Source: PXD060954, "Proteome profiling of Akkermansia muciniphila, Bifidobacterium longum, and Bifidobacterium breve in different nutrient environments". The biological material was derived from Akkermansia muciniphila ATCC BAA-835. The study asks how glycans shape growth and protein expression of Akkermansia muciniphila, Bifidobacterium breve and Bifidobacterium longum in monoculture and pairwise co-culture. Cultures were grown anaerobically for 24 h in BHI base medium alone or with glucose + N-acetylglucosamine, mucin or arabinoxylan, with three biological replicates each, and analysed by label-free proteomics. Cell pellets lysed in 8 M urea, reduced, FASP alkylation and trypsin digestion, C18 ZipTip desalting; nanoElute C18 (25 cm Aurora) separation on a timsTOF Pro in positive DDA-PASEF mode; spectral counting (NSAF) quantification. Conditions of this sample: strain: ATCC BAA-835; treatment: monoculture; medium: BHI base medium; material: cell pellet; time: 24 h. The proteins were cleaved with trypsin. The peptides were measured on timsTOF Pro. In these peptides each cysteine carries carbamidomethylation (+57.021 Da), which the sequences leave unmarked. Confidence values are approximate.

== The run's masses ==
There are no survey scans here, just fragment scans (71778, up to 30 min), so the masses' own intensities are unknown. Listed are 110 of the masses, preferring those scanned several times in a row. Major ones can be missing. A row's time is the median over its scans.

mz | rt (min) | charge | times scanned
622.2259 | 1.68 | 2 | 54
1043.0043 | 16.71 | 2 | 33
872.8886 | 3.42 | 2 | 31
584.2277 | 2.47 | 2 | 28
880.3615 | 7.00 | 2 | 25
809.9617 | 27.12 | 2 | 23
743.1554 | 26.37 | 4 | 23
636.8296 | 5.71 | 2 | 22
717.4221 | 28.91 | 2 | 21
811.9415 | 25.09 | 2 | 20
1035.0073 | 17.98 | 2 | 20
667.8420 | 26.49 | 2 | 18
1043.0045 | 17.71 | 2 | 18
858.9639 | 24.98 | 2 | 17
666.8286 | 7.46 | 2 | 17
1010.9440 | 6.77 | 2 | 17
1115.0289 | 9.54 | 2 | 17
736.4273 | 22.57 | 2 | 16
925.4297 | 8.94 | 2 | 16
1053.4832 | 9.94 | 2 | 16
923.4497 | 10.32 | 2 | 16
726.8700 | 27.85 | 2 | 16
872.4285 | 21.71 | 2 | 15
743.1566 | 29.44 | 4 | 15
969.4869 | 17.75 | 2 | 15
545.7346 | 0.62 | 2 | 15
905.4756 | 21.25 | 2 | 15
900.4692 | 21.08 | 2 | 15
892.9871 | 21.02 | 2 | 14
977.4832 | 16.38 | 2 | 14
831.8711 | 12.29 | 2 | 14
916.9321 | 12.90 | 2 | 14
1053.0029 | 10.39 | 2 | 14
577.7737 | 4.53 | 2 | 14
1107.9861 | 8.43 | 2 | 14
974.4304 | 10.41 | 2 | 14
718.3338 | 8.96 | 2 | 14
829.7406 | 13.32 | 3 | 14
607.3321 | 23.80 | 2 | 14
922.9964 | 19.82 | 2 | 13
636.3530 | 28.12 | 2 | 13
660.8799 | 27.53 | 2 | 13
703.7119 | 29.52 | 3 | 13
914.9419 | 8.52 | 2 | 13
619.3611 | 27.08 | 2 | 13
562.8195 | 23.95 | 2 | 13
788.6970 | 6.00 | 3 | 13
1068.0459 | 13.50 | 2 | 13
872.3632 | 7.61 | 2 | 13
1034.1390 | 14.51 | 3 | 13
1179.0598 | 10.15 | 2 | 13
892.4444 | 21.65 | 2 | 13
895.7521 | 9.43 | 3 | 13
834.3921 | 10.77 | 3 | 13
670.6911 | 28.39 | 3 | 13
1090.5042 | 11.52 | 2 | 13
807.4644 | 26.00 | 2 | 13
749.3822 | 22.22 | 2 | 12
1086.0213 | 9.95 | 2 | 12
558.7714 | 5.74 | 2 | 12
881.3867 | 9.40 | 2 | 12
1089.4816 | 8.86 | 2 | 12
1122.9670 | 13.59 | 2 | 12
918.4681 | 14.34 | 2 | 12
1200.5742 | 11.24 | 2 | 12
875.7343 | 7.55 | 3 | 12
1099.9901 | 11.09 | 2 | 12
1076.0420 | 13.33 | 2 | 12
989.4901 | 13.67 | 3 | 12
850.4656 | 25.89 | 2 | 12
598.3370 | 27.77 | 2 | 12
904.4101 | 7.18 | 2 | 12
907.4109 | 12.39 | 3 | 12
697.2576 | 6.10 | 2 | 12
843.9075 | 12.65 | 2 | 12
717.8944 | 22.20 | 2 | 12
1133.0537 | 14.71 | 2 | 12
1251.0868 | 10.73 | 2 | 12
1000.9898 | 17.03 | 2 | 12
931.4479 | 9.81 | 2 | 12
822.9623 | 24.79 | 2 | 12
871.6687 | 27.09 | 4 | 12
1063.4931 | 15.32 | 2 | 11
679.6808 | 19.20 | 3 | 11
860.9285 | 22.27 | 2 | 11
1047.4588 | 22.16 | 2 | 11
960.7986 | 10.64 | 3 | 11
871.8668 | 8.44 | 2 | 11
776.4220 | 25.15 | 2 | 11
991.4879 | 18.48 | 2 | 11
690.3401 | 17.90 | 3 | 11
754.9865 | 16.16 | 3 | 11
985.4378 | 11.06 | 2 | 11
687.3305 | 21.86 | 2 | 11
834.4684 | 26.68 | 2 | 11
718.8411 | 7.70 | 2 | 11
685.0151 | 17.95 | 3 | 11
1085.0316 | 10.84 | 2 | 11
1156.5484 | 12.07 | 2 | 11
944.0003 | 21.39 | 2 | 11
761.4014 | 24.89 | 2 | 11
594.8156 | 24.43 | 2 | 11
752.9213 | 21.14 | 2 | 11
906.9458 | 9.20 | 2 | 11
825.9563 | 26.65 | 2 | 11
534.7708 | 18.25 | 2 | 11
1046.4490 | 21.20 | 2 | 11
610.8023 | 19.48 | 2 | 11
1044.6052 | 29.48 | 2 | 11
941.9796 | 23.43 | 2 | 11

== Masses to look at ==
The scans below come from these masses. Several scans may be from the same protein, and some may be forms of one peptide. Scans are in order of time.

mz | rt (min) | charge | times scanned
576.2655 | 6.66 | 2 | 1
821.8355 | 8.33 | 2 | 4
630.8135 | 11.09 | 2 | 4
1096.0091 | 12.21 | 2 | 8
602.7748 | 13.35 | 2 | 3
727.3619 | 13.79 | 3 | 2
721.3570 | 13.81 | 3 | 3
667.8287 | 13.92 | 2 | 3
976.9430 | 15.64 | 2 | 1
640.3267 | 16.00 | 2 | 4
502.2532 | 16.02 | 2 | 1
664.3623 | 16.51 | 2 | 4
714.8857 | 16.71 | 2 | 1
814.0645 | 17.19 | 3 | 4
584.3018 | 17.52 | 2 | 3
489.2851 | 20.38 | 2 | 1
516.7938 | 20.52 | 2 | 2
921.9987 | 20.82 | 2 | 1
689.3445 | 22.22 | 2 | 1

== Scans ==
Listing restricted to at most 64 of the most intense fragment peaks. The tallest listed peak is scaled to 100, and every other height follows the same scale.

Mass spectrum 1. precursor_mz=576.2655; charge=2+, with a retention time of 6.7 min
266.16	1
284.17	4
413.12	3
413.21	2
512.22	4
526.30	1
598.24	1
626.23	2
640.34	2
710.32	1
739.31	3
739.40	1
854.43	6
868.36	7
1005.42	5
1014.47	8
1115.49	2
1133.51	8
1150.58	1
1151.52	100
Fragment ions: 284.17 = y2 +HK, 413.21 = y3 +E, 526.30 = y4 +I, 640.34 = y5 +N, 739.40 = y6 +V, 854.43 = y7 +D, 1014.47 = y8 +C, 413.12 = b3 +HCD, 626.23 = b5 +VN, 739.31 = b6 +I, 868.36 = b7 +E, 1005.42 = b8 +H, 266.16 = y2-H2O, 598.24 = a5, 1151.52 = precursor
Proposed peptide: HCDVNIEHK
How sure: very strong, 99%
Close rivals: n/a
Protein: Iron-sulfur cluster carrier protein (Amuc_2037, B2UP76)

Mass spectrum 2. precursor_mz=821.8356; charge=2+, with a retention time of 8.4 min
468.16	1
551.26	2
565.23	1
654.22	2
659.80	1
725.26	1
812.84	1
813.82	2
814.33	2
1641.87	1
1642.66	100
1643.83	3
Fragment ions: no assignments
Proposed peptide: no peptide assigned

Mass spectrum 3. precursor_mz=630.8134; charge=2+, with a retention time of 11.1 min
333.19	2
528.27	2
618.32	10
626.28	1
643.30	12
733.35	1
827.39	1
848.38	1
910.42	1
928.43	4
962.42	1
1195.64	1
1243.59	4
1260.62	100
Fragment ions: 333.19 = y2 +WK, 618.32 = y5 +PST, 733.35 = y6 +D, 848.38 = y7 +D, 962.42 = y8 +N, 528.27 = b5, 643.30 = b6 +D, 827.39 = b8 +PS, 928.43 = b9 +T, 626.28 = b6-NH3, 910.42 = b9-H2O, 1260.62 = precursor
Proposed peptide: KGINDDPSTWK
How sure: very strong, 99%
Close rivals: n/a
Protein: Iron-sulfur cluster carrier protein (Amuc_2037, B2UP76)

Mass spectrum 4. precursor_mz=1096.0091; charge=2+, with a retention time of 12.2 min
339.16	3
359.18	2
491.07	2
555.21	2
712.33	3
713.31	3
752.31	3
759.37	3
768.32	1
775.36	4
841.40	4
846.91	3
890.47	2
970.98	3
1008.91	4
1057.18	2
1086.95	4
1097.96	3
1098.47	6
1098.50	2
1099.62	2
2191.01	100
Fragment ions: no assignments
Proposed peptide: no reliable match

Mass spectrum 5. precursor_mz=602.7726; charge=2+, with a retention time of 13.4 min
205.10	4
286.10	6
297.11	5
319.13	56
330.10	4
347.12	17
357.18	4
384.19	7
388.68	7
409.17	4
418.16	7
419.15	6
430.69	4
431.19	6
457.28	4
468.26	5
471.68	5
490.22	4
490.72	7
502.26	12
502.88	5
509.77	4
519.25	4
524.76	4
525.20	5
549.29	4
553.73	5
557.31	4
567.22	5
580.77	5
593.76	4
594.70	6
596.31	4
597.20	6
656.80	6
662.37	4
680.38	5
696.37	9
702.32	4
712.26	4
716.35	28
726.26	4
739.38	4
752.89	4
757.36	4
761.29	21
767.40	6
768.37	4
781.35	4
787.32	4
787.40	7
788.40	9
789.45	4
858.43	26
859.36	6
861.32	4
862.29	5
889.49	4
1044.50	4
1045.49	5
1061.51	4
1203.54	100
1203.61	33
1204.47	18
Fragment ions: 502.26 = y4, 716.35 = y6 +DV, 787.40 = y7 +A, 858.43 = y8 +A, 1044.50 = y9 +W, 347.12 = b2 +CW, 418.16 = b3 +A, 384.19 = y3-NH3, 319.13 = a2, 593.76 = precursor-H2O++
Proposed peptide: CWAADVTPER
How sure: very strong, 99%
Close rivals: n/a
Protein: Calcineurin-like phosphoesterase domain-containing protein (Amuc_1081, B2UR22)

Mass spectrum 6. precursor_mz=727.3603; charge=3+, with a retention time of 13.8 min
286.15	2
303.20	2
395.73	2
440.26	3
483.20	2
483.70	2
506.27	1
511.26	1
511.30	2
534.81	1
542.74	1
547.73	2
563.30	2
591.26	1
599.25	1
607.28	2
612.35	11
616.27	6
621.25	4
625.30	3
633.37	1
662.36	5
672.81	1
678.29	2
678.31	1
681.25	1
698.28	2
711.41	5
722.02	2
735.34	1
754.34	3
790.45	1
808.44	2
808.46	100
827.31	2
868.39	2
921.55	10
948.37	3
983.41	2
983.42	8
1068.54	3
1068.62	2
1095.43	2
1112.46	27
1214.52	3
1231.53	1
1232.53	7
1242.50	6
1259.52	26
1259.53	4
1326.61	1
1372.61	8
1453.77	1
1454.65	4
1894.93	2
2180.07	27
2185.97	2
Fragment ions: 303.20 = y3 +GVK, 440.26 = y4 +H, 511.30 = y5 +A, 612.35 = y6 +T, 711.41 = y7 +V, 808.46 = y8 +P, 921.55 = y9 +I, 1068.62 = y10 +F, 534.81 = y10++, 1894.93 = y18, 286.15 = b2 +ER, 511.26 = b5 +PGA, 625.30 = b6 +N, 754.34 = b7 +E, 868.39 = b8 +N, 983.42 = b9 +D, 1112.46 = b10 +E, 1259.53 = b11 +F, 1372.61 = b12 +I, 735.34 = b13++ +P, 790.45 = y8-H2O, 395.73 = y8-H2O++, 607.28 = b6-H2O, 483.20 = b9-H2O++, 483.70 = b9-NH3++, 1095.43 = b10-NH3, 547.73 = b10-H2O++, 1242.50 = b11-NH3, 621.25 = b11-H2O++, 678.29 = b12-NH3++, 1231.53 = a11, 2180.07 = precursor, 506.27 = int. PVTAH
Proposed peptide: ERPGANENDEFIPVTAHGVK
How sure: weak, 60%
Close rivals: ERPGANENDEFLPVTAHGVK (very weak, 35%)
Mass alone cannot separate the I and L versions.
Protein: Iron-sulfur cluster carrier protein (Amuc_2037, B2UP76)

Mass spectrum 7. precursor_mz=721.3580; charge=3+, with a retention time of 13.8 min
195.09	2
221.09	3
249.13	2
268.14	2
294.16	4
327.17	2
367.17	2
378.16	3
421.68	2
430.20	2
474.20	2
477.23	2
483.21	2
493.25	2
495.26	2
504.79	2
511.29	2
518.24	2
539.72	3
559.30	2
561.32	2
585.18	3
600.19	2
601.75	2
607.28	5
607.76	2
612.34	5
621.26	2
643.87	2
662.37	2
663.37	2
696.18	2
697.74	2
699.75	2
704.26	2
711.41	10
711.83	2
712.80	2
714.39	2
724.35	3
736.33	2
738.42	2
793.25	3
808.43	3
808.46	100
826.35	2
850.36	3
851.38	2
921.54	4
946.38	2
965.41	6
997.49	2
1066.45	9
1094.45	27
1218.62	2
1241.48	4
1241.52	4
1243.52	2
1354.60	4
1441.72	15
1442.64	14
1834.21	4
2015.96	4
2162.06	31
Fragment ions: 511.29 = y5, 612.34 = y6 +T, 711.41 = y7 +V, 808.46 = y8 +P, 921.54 = y9 +I, 268.14 = b2 +(-18.01)-ER, 493.25 = b5 +PGA, 736.33 = b7 +NE, 965.41 = b9 +ND, 483.21 = b9++, 1094.45 = b10 +E, 1241.52 = b11 +F, 621.26 = b11++, 1354.60 = b12 +I, 2015.96 = b19, 474.20 = b9-H2O++, 1066.45 = a10, 2162.06 = precursor, 367.17 = int. TAHG
Proposed peptide: (-18.01)-ERPGANENDEFIPVTAHGVK
How sure: very weak, 30%
Close rivals: (-18.01)-ERPGANENDEFLPVTAHGVK (very weak, 30%)
Mass alone cannot separate the I and L versions.
Protein: Iron-sulfur cluster carrier protein (Amuc_2037, B2UP76), if the peptide is right

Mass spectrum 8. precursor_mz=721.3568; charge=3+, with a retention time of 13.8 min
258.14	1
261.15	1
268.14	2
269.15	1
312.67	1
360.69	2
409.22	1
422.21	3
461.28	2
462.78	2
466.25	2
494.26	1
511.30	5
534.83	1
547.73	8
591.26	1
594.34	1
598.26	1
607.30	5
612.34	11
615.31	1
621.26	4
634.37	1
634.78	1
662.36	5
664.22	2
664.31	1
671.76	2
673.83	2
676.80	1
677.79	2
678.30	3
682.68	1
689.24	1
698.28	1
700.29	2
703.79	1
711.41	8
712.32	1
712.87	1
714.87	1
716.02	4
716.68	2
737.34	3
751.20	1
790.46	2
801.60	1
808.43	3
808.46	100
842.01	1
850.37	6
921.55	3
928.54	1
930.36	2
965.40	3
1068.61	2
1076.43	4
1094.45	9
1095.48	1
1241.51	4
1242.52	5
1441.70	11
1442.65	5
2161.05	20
Fragment ions: 511.30 = y5, 612.34 = y6 +T, 711.41 = y7 +V, 808.46 = y8 +P, 921.55 = y9 +I, 461.28 = y9++, 1068.61 = y10 +F, 268.14 = b2 +(-18.01)-ER, 422.21 = b4 +PG, 607.30 = b6 +AN, 850.37 = b8 +EN, 965.40 = b9 +D, 1094.45 = b10 +E, 547.73 = b10++, 1241.51 = b11 +F, 621.26 = b11++, 677.79 = b12++ +I, 594.34 = y6-H2O, 790.46 = y8-H2O, 1076.43 = b10-H2O, 409.22 = int. VTAH, 1242.52 = b11 isotope
Proposed peptide: (-18.01)-ERPGANENDEFIPVTAHGVK
How sure: very weak, 35%
Close rivals: (-18.01)-ERPGANENDEFLPVTAHGVK (very weak, 35%)
Mass alone cannot separate the I and L versions.
Protein: Iron-sulfur cluster carrier protein (Amuc_2037, B2UP76), if the peptide is right

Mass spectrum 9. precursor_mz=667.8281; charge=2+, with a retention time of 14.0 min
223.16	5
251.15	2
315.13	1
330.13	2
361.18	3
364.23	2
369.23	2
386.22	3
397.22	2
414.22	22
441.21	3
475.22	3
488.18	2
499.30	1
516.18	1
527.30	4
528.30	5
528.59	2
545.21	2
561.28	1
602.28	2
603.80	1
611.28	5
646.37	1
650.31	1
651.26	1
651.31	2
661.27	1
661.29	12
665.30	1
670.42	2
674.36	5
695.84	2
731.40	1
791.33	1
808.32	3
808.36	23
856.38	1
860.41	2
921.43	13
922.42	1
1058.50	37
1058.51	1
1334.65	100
Fragment ions: 361.18 = y3 +GER, 475.22 = y5 +GG, 661.29 = y7 +GE, 808.36 = y8 +F, 921.43 = y9 +I, 1058.50 = y10 +H, 611.28 = y11++ +Y, 414.22 = b3 +IYH, 527.30 = b4 +I, 674.36 = b5 +F, 731.40 = b6 +G, 791.33 = y8-NH3, 602.28 = y11-H2O++, 386.22 = a3, 499.30 = a4, 646.37 = a5, 1334.65 = precursor, 561.28 = int. YHIF
Proposed peptide: IYHIFGEGGGER
How sure: very strong, 99%
Close rivals: n/a
Protein: Iron-sulfur cluster carrier protein (Amuc_2037, B2UP76)

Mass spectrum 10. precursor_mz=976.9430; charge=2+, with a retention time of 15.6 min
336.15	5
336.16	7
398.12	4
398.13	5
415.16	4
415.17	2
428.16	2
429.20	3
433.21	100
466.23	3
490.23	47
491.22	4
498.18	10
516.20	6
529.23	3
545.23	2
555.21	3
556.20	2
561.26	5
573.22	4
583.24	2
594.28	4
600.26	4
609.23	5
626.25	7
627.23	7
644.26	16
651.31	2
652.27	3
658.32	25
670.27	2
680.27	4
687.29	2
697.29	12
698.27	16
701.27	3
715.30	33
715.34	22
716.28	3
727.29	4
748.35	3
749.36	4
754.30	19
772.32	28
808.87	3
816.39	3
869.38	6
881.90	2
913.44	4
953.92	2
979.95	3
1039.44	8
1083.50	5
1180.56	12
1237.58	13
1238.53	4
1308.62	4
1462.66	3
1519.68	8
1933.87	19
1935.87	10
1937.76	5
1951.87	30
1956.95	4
Fragment ions: no assignments
Proposed peptide: not identified

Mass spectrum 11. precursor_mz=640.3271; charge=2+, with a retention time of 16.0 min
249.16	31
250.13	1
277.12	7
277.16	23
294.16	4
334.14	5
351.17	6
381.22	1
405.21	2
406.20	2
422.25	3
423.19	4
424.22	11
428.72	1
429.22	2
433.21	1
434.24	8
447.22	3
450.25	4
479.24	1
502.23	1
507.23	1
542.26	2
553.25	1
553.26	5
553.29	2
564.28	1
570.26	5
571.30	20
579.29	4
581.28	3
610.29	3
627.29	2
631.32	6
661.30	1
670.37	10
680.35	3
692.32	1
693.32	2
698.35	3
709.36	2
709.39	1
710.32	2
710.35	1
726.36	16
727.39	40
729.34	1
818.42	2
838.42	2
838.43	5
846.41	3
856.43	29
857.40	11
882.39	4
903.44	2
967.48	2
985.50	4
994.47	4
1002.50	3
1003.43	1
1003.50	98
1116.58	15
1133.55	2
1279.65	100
Fragment ions: 434.24 = y4, 571.30 = y5 +H, 670.37 = y6 +V, 727.39 = y7 +G, 856.43 = y8 +E, 428.72 = y8++, 1003.50 = y9 +F, 1116.58 = y10 +I, 277.16 = b2 +YI, 424.22 = b3 +F, 553.26 = b4 +E, 610.29 = b5 +G, 709.36 = b6 +V, 846.41 = b7 +H, 903.44 = b8 +G, 1002.50 = b9 +V, 1133.55 = b10 +M, 838.43 = y8-H2O, 985.50 = y9-H2O, 249.16 = a2, 818.42 = a7, 631.32 = precursor-H2O++, 1279.65 = precursor, 277.12 = int. FE, 294.16 = int. GVH, 334.14 = int. FEG, 351.17 = int. GVHG, 433.21 = int. FEGV, 447.22 = int. IFEG
Proposed peptide: YIFEGVHGVMK
How sure: very strong, 99%
Close rivals: n/a
Protein: Iron-sulfur cluster carrier protein (Amuc_2037, B2UP76)

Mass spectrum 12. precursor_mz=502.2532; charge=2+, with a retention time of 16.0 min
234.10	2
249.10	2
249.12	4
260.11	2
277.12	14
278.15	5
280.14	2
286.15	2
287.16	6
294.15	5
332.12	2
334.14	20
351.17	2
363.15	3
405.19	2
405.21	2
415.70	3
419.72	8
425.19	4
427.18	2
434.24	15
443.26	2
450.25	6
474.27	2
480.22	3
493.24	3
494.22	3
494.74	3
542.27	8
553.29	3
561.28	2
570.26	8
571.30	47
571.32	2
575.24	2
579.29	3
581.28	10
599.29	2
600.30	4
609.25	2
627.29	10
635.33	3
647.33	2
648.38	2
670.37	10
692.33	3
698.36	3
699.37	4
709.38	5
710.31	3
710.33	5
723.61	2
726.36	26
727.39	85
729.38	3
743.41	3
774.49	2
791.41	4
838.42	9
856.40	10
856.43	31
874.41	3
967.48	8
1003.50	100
Relative to scan 11, this peptide measures about 276.15 Da lighter. Recurring here: scan 11's y4, y5, y6, y7 and y8. Shifted by that mass: scan 11's b4 to 277.12 (b2 here), b5 to 334.14 (b3 here), b7 to 570.26 (b5 here), b8 to 627.29 (b6 here), b9 to 726.36 (b7 here).
Fragment ions: 278.15 = y2 +MK, 434.24 = y4 +GV, 571.30 = y5 +H, 286.15 = y5++, 670.37 = y6 +V, 727.39 = y7 +G, 856.43 = y8 +E, 277.12 = b2 +FE, 334.14 = b3 +G, 570.26 = b5 +VH, 627.29 = b6 +G, 726.36 = b7 +V, 838.42 = y8-H2O, 419.72 = y8-H2O++, 249.12 = a2, 542.27 = a5, 599.29 = a6, 698.36 = a7, 493.24 = precursor-H2O++, 1003.50 = precursor, 294.15 = int. GVH, 425.19 = int. HGVM
Proposed peptide: FEGVHGVMK
How sure: very strong, 99%
Close rivals: n/a
Protein: Iron-sulfur cluster carrier protein (Amuc_2037, B2UP76)

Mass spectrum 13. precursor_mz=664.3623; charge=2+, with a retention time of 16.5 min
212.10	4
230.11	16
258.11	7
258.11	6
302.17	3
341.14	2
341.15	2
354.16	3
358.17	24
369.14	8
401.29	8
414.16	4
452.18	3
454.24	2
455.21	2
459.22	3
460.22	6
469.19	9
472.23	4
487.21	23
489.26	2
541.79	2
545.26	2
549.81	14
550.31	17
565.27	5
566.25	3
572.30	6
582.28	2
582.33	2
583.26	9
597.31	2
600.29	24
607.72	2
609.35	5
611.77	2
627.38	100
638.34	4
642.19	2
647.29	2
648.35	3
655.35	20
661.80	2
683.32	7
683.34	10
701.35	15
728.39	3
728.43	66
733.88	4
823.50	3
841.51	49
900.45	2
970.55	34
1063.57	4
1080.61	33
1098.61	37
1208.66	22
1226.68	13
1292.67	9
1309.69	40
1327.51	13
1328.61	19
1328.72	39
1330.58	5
Fragment ions: 401.29 = y3 +LIR, 627.38 = y5 +PE, 728.43 = y6 +T, 841.51 = y7 +L, 970.55 = y8 +E, 1098.61 = y9 +Q, 549.81 = y9++, 1226.68 = y10 +Q, 230.11 = b2 +TQ, 358.17 = b3 +Q, 487.21 = b4 +E, 600.29 = b5 +L, 701.35 = b6 +T, 823.50 = y7-H2O, 1080.61 = y9-H2O, 1208.66 = y10-H2O, 212.10 = b2-H2O, 341.14 = b3-NH3, 582.28 = b5-H2O, 583.26 = b5-NH3, 683.34 = b6-H2O, 459.22 = a4, 572.30 = a5, 655.35 = precursor-H2O++, 258.11 = int. QE, 550.31 = y9++ isotope
Proposed peptide: TQQELTPELIR
How sure: very strong, 99%
Close rivals: n/a
Protein: Iron-sulfur cluster carrier protein (Amuc_2037, B2UP76)

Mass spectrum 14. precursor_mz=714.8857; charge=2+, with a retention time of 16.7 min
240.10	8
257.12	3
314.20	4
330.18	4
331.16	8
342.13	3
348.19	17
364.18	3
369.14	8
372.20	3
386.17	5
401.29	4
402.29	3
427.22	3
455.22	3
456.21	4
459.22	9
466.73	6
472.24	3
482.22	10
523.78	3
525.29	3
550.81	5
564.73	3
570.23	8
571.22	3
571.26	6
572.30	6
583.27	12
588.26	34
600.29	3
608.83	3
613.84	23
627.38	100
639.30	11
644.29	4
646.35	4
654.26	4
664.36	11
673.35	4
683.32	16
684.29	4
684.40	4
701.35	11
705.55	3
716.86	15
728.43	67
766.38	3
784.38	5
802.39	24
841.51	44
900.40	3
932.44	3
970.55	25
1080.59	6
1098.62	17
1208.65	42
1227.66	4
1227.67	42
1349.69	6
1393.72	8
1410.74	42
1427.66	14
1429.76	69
Against scan 13, this peptide measures about 101.05 Da heavier. The peaks in common include that scan's y3, y5, y6, y7, y8 and y9. Moved by the same mass: that scan's b2 to 331.16 (b3 here), b3 to 459.22 (b4 here), b4 to 588.26 (b5 here), b5 to 701.35 (b6 here), b6 to 802.39 (b7 here).
Fragment ions: 401.29 = y3 +LIR, 627.38 = y5 +PE, 728.43 = y6 +T, 841.51 = y7 +L, 970.55 = y8 +E, 1098.62 = y9 +Q, 613.84 = y10++ +Q, 664.36 = y11++ +T, 331.16 = b3 +TTQ, 459.22 = b4 +Q, 588.26 = b5 +E, 701.35 = b6 +L, 802.39 = b7 +T, 1080.59 = y9-H2O, 1208.65 = y10-H2O, 683.32 = b6-H2O, 784.38 = b7-H2O, 673.35 = a6, 257.12 = int. QQ
Proposed peptide: TTQQELTPELIR
How sure: very strong, 99%
Close rivals: n/a
Protein: Iron-sulfur cluster carrier protein (Amuc_2037, B2UP76)

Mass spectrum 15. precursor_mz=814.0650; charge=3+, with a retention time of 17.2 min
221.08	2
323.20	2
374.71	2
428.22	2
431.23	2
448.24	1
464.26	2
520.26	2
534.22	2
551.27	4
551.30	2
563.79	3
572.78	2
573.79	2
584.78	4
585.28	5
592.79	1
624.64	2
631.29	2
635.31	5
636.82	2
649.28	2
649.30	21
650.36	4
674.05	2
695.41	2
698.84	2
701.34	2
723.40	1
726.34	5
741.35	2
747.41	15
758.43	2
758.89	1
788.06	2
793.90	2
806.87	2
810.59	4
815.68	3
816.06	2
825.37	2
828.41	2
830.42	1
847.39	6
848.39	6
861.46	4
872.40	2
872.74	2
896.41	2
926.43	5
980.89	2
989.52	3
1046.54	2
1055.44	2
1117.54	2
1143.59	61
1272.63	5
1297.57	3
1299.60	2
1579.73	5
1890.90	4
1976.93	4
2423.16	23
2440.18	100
Fragment ions: 464.26 = y4, 551.30 = y5 +S, 650.36 = y6 +V, 747.41 = y7 +P, 861.46 = y8 +N, 431.23 = y8++, 989.52 = y9 +Q, 1046.54 = y10 +G, 1143.59 = y11 +P, 1272.63 = y12 +E, 636.82 = y12++, 701.34 = y13++ +E, 926.43 = b10, 520.26 = b11++ +L, 584.78 = b12++ +E, 649.30 = b13++ +E, 726.34 = b15++ +PG, 1579.73 = b16 +Q, 847.39 = b17++ +N, 1976.93 = b20 +PVS, 563.79 = y11-NH3++, 2440.18 = precursor
Proposed peptide: SGGDEGRPVALEEPGQNPVSAAFR
How sure: strong, 90%
Close rivals: n/a
Protein: Iron-sulfur cluster carrier protein (Amuc_2037, B2UP76)

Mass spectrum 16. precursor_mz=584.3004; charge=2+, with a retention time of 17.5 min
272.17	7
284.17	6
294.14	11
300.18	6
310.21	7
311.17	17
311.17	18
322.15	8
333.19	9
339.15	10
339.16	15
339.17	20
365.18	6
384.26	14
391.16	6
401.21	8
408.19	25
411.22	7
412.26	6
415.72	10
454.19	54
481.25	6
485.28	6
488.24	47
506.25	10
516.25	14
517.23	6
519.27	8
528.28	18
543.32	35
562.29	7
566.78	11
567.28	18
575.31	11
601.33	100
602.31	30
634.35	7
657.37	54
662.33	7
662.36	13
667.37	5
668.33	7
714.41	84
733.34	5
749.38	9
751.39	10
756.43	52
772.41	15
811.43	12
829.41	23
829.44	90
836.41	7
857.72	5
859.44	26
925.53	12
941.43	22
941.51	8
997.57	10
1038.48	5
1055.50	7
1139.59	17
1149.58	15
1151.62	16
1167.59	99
Fragment ions: 488.24 = y4, 601.33 = y5 +L, 714.41 = y6 +L, 454.19 = b3 +HCR, 567.28 = b4 +L, 662.36 = b5-H2O, 575.31 = precursor-H2O++, 1167.59 = precursor
Proposed peptide: HCRLLPESR
How sure: moderate, 75%
Close rivals: n/a
Protein: Competence protein ComM (comM, A0A6N2UPF3), if the peptide is right
Probably co-isolated: VAAGLVNPLTGR, charge 2, m/z 584.34; its peaks: 333.19 = y3, 543.32 = y5, 657.37 = y6, 756.43 = y7

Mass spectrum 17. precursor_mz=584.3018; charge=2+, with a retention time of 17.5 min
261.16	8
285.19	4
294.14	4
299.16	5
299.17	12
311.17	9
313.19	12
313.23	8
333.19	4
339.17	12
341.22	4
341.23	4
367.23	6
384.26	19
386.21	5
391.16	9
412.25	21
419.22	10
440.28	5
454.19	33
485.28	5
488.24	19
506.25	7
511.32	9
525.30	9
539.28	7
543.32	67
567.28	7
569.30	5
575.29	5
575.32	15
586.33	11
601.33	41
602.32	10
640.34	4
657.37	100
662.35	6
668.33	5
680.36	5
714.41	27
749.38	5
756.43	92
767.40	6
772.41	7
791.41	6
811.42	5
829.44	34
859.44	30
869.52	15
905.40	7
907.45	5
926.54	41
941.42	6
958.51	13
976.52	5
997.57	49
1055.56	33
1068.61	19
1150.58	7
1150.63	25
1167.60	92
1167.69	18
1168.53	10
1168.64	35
Fragment ions: 488.24 = y4, 601.33 = y5 +L, 714.41 = y6 +L, 454.19 = b3 +HCR, 567.28 = b4 +L, 680.36 = b5 +L, 662.35 = b5-H2O, 539.28 = a4, 575.29 = precursor-H2O++, 1167.60 = precursor
Proposed peptide: HCRLLPESR
How sure: strong, 90%
Close rivals: n/a
Protein: Competence protein ComM (comM, A0A6N2UPF3)
Probably co-isolated: VAAGLVNPLTGR, charge 2, m/z 584.34; its peaks: 299.17 = b4, 333.19 = y3, 412.25 = b5, 511.32 = b6, 543.32 = y5, 657.37 = y6, 756.43 = y7, 869.52 = y8, 997.57 = y10, 1068.61 = y11

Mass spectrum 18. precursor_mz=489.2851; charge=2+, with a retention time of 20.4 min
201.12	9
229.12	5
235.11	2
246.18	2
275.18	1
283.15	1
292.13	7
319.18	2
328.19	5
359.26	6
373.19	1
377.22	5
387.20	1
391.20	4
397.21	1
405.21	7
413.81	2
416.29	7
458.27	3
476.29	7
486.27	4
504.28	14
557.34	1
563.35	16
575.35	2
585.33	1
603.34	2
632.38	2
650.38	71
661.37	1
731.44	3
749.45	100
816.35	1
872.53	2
Fragment ions: 246.18 = y2 +VK, 359.26 = y3 +L, 416.29 = y4 +G, 563.35 = y5 +F, 650.38 = y6 +S, 749.45 = y7 +V, 229.12 = b2 +DI, 328.19 = b3 +V, 632.38 = y6-H2O, 731.44 = y7-H2O, 397.21 = b4-H2O, 201.12 = a2, 235.11 = int. SF, 292.13 = int. SFG, 391.20 = int. VSFG, 405.21 = int. SFGL
Proposed peptide: DIVSFGLVK
How sure: very strong, 99%
Close rivals: n/a
Protein: Iron-sulfur cluster carrier protein (Amuc_2037, B2UP76)

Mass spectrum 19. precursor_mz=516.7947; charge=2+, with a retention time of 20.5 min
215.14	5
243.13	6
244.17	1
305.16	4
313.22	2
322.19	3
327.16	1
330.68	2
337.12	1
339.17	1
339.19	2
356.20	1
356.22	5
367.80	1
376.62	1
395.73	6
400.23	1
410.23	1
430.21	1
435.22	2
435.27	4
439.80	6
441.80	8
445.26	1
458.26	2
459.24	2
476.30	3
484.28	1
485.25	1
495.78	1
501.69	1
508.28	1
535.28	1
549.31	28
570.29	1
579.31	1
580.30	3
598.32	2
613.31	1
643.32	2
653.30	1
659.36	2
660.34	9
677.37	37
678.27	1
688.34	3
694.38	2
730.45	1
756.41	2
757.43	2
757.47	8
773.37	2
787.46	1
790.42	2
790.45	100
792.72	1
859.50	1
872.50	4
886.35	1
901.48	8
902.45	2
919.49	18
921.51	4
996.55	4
Fragment ions: 322.19 = y2 +FR, 435.27 = y3 +I, 549.31 = y4 +N, 677.37 = y5 +Q, 339.19 = y5++, 790.45 = y6 +L, 395.73 = y6++, 919.49 = y7 +E, 243.13 = b2 +IE, 356.22 = b3 +L, 484.28 = b4 +Q, 598.32 = b5 +N, 305.16 = y2-NH3, 660.34 = y5-NH3, 901.48 = y7-H2O, 580.30 = b5-H2O, 694.38 = b6-NH3, 215.14 = a2, 508.28 = precursor-NH3++
Proposed peptide: IELQNIFR
How sure: very strong, 99%
Close rivals: n/a
Protein: H(+)-transporting two-sector ATPase (Amuc_1132, B2UR73)

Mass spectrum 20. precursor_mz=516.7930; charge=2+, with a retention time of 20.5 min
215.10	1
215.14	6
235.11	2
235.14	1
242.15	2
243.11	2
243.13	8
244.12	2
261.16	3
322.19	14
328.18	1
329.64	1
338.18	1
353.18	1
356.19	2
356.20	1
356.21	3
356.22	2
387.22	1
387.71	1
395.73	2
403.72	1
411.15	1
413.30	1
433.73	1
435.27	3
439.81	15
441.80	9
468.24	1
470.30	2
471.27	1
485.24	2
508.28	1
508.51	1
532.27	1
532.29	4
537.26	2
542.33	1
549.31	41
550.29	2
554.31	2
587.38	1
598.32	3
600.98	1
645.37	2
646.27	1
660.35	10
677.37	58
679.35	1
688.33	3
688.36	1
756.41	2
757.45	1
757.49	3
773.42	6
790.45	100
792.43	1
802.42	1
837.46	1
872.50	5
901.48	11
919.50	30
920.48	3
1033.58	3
Same precursor as scan 19 and at about the same time. Recurring here: that scan's b5, y2, y3, y4, y5, y6, y6++ and y7.
Fragment ions: 322.19 = y2 +FR, 435.27 = y3 +I, 549.31 = y4 +N, 677.37 = y5 +Q, 790.45 = y6 +L, 395.73 = y6++, 919.50 = y7 +E, 243.13 = b2 +IE, 356.22 = b3 +L, 598.32 = b5 +QN, 532.29 = y4-NH3, 660.35 = y5-NH3, 773.42 = y6-NH3, 387.22 = y6-NH3++, 901.48 = y7-H2O, 215.14 = a2, 508.28 = precursor-NH3++, 243.11 = int. QN, 261.16 = int. IF, 485.24 = int. ELQN
Proposed peptide: IELQNIFR
How sure: very strong, 99%
Close rivals: n/a
Protein: H(+)-transporting two-sector ATPase (Amuc_1132, B2UR73)

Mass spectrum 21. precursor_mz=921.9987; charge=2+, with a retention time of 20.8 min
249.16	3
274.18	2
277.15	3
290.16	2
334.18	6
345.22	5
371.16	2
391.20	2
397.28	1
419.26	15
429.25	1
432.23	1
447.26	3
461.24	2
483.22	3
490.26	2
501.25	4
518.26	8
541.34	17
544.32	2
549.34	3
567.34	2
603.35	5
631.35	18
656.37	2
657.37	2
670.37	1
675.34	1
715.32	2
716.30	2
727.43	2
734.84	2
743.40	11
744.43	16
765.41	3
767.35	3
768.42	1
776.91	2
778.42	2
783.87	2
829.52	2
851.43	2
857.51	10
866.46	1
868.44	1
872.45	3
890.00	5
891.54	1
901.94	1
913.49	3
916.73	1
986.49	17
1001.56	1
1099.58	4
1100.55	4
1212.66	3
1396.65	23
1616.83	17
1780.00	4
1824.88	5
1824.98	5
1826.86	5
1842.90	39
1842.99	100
Fragment ions: 274.18 = y2 +VR, 345.22 = y3 +A, 541.34 = y5 +PV, 656.37 = y6 +D, 743.40 = y7 +S, 872.45 = y8 +E, 986.49 = y9 +N, 1099.58 = y10 +I, 1212.66 = y11 +L, 765.41 = y14++ +M(+15.99)GL, 1616.83 = y15 +S, 461.24 = b4, 518.26 = b5 +G, 631.35 = b6 +L, 744.43 = b7 +L, 857.51 = b8 +I, 603.35 = a6, 829.52 = a8, 890.00 = precursor-CH4SO++, 913.49 = precursor-NH3++, 1842.99 = precursor, 397.28 = int. GLLI
Proposed peptide: LLSM(+15.99)GLLINESDPVAVR
How sure: very strong, 99%
Close rivals: n/a
Protein: Iron-sulfur cluster carrier protein (Amuc_2037, B2UP76)

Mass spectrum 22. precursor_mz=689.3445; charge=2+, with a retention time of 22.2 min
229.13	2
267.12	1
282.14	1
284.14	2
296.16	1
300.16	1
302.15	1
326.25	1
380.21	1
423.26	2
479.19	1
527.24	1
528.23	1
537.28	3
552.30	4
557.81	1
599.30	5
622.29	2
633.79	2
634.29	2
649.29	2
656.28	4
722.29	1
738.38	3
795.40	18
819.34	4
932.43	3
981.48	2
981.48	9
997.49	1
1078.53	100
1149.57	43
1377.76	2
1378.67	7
Fragment ions: 423.26 = y3 +YLK, 552.30 = y4 +E, 738.38 = y5 +W, 795.40 = y6 +G, 981.48 = y7 +W, 1078.53 = y8 +P, 1149.57 = y9 +A, 300.16 = b3 +EVA, 282.14 = b3-H2O, 284.14 = int. PW, 479.19 = int. WEY, 527.24 = int. PWGW, 656.28 = int. PWGWE, 819.34 = int. PWGWEY
Proposed peptide: EVAPWGWEYLK
How sure: very strong, 99%
Close rivals: n/a
Protein: Calcineurin-like phosphoesterase domain-containing protein (Amuc_1081, B2UR22)

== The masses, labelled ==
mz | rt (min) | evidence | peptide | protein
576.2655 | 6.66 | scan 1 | HCDVNIEHK | Iron-sulfur cluster carrier protein (B2UP76)
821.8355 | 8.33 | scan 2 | unassigned | -
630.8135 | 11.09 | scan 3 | KGINDDPSTWK | Iron-sulfur cluster carrier protein (B2UP76)
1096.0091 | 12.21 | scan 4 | unassigned | -
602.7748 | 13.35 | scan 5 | CWAADVTPER | Calcineurin-like phosphoesterase domain-containing protein (B2UR22)
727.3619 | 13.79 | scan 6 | ERPGANENDEFIPVTAHGVK (I or L uncertain) | Iron-sulfur cluster carrier protein (B2UP76)
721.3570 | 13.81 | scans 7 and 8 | (-18.01)-ERPGANENDEFIPVTAHGVK (only a guess) | Iron-sulfur cluster carrier protein (B2UP76), if the peptide is right
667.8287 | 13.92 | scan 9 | IYHIFGEGGGER | Iron-sulfur cluster carrier protein (B2UP76)
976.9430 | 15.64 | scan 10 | unassigned | -
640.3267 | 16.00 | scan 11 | YIFEGVHGVMK | Iron-sulfur cluster carrier protein (B2UP76)
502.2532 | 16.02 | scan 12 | FEGVHGVMK | Iron-sulfur cluster carrier protein (B2UP76)
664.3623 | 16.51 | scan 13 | TQQELTPELIR | Iron-sulfur cluster carrier protein (B2UP76)
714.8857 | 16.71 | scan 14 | TTQQELTPELIR | Iron-sulfur cluster carrier protein (B2UP76)
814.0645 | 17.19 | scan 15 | SGGDEGRPVALEEPGQNPVSAAFR | Iron-sulfur cluster carrier protein (B2UP76)
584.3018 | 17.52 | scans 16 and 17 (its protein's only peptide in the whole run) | HCRLLPESR | comM (rests on one peptide)
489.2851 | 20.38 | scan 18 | DIVSFGLVK | Iron-sulfur cluster carrier protein (B2UP76)
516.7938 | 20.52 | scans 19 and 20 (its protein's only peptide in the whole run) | IELQNIFR | H(+)-transporting two-sector ATPase (B2UR73) (rests on one peptide)
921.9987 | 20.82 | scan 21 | LLSM(+15.99)GLLINESDPVAVR | Iron-sulfur cluster carrier protein (B2UP76)
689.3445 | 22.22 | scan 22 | EVAPWGWEYLK | Calcineurin-like phosphoesterase domain-containing protein (B2UR22)

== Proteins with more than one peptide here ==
- Scans 1, 3, 6, 9, 11, 12, 13, 14, 15, 18 and 21: 11 peptides of Iron-sulfur cluster carrier protein (Amuc_2037, B2UP76). These scans cover residues 2-13, 27-35, 61-71, 78-86, 92-102, 161-197, 290-301 and 322-345 of its 358 residues. Scans 7 and 8 may belong here too.
- Scans 5 and 22: 2 peptides of Calcineurin-like phosphoesterase domain-containing protein (Amuc_1081, B2UR22). These scans cover residues 114-124 and 244-253 of its 273 residues.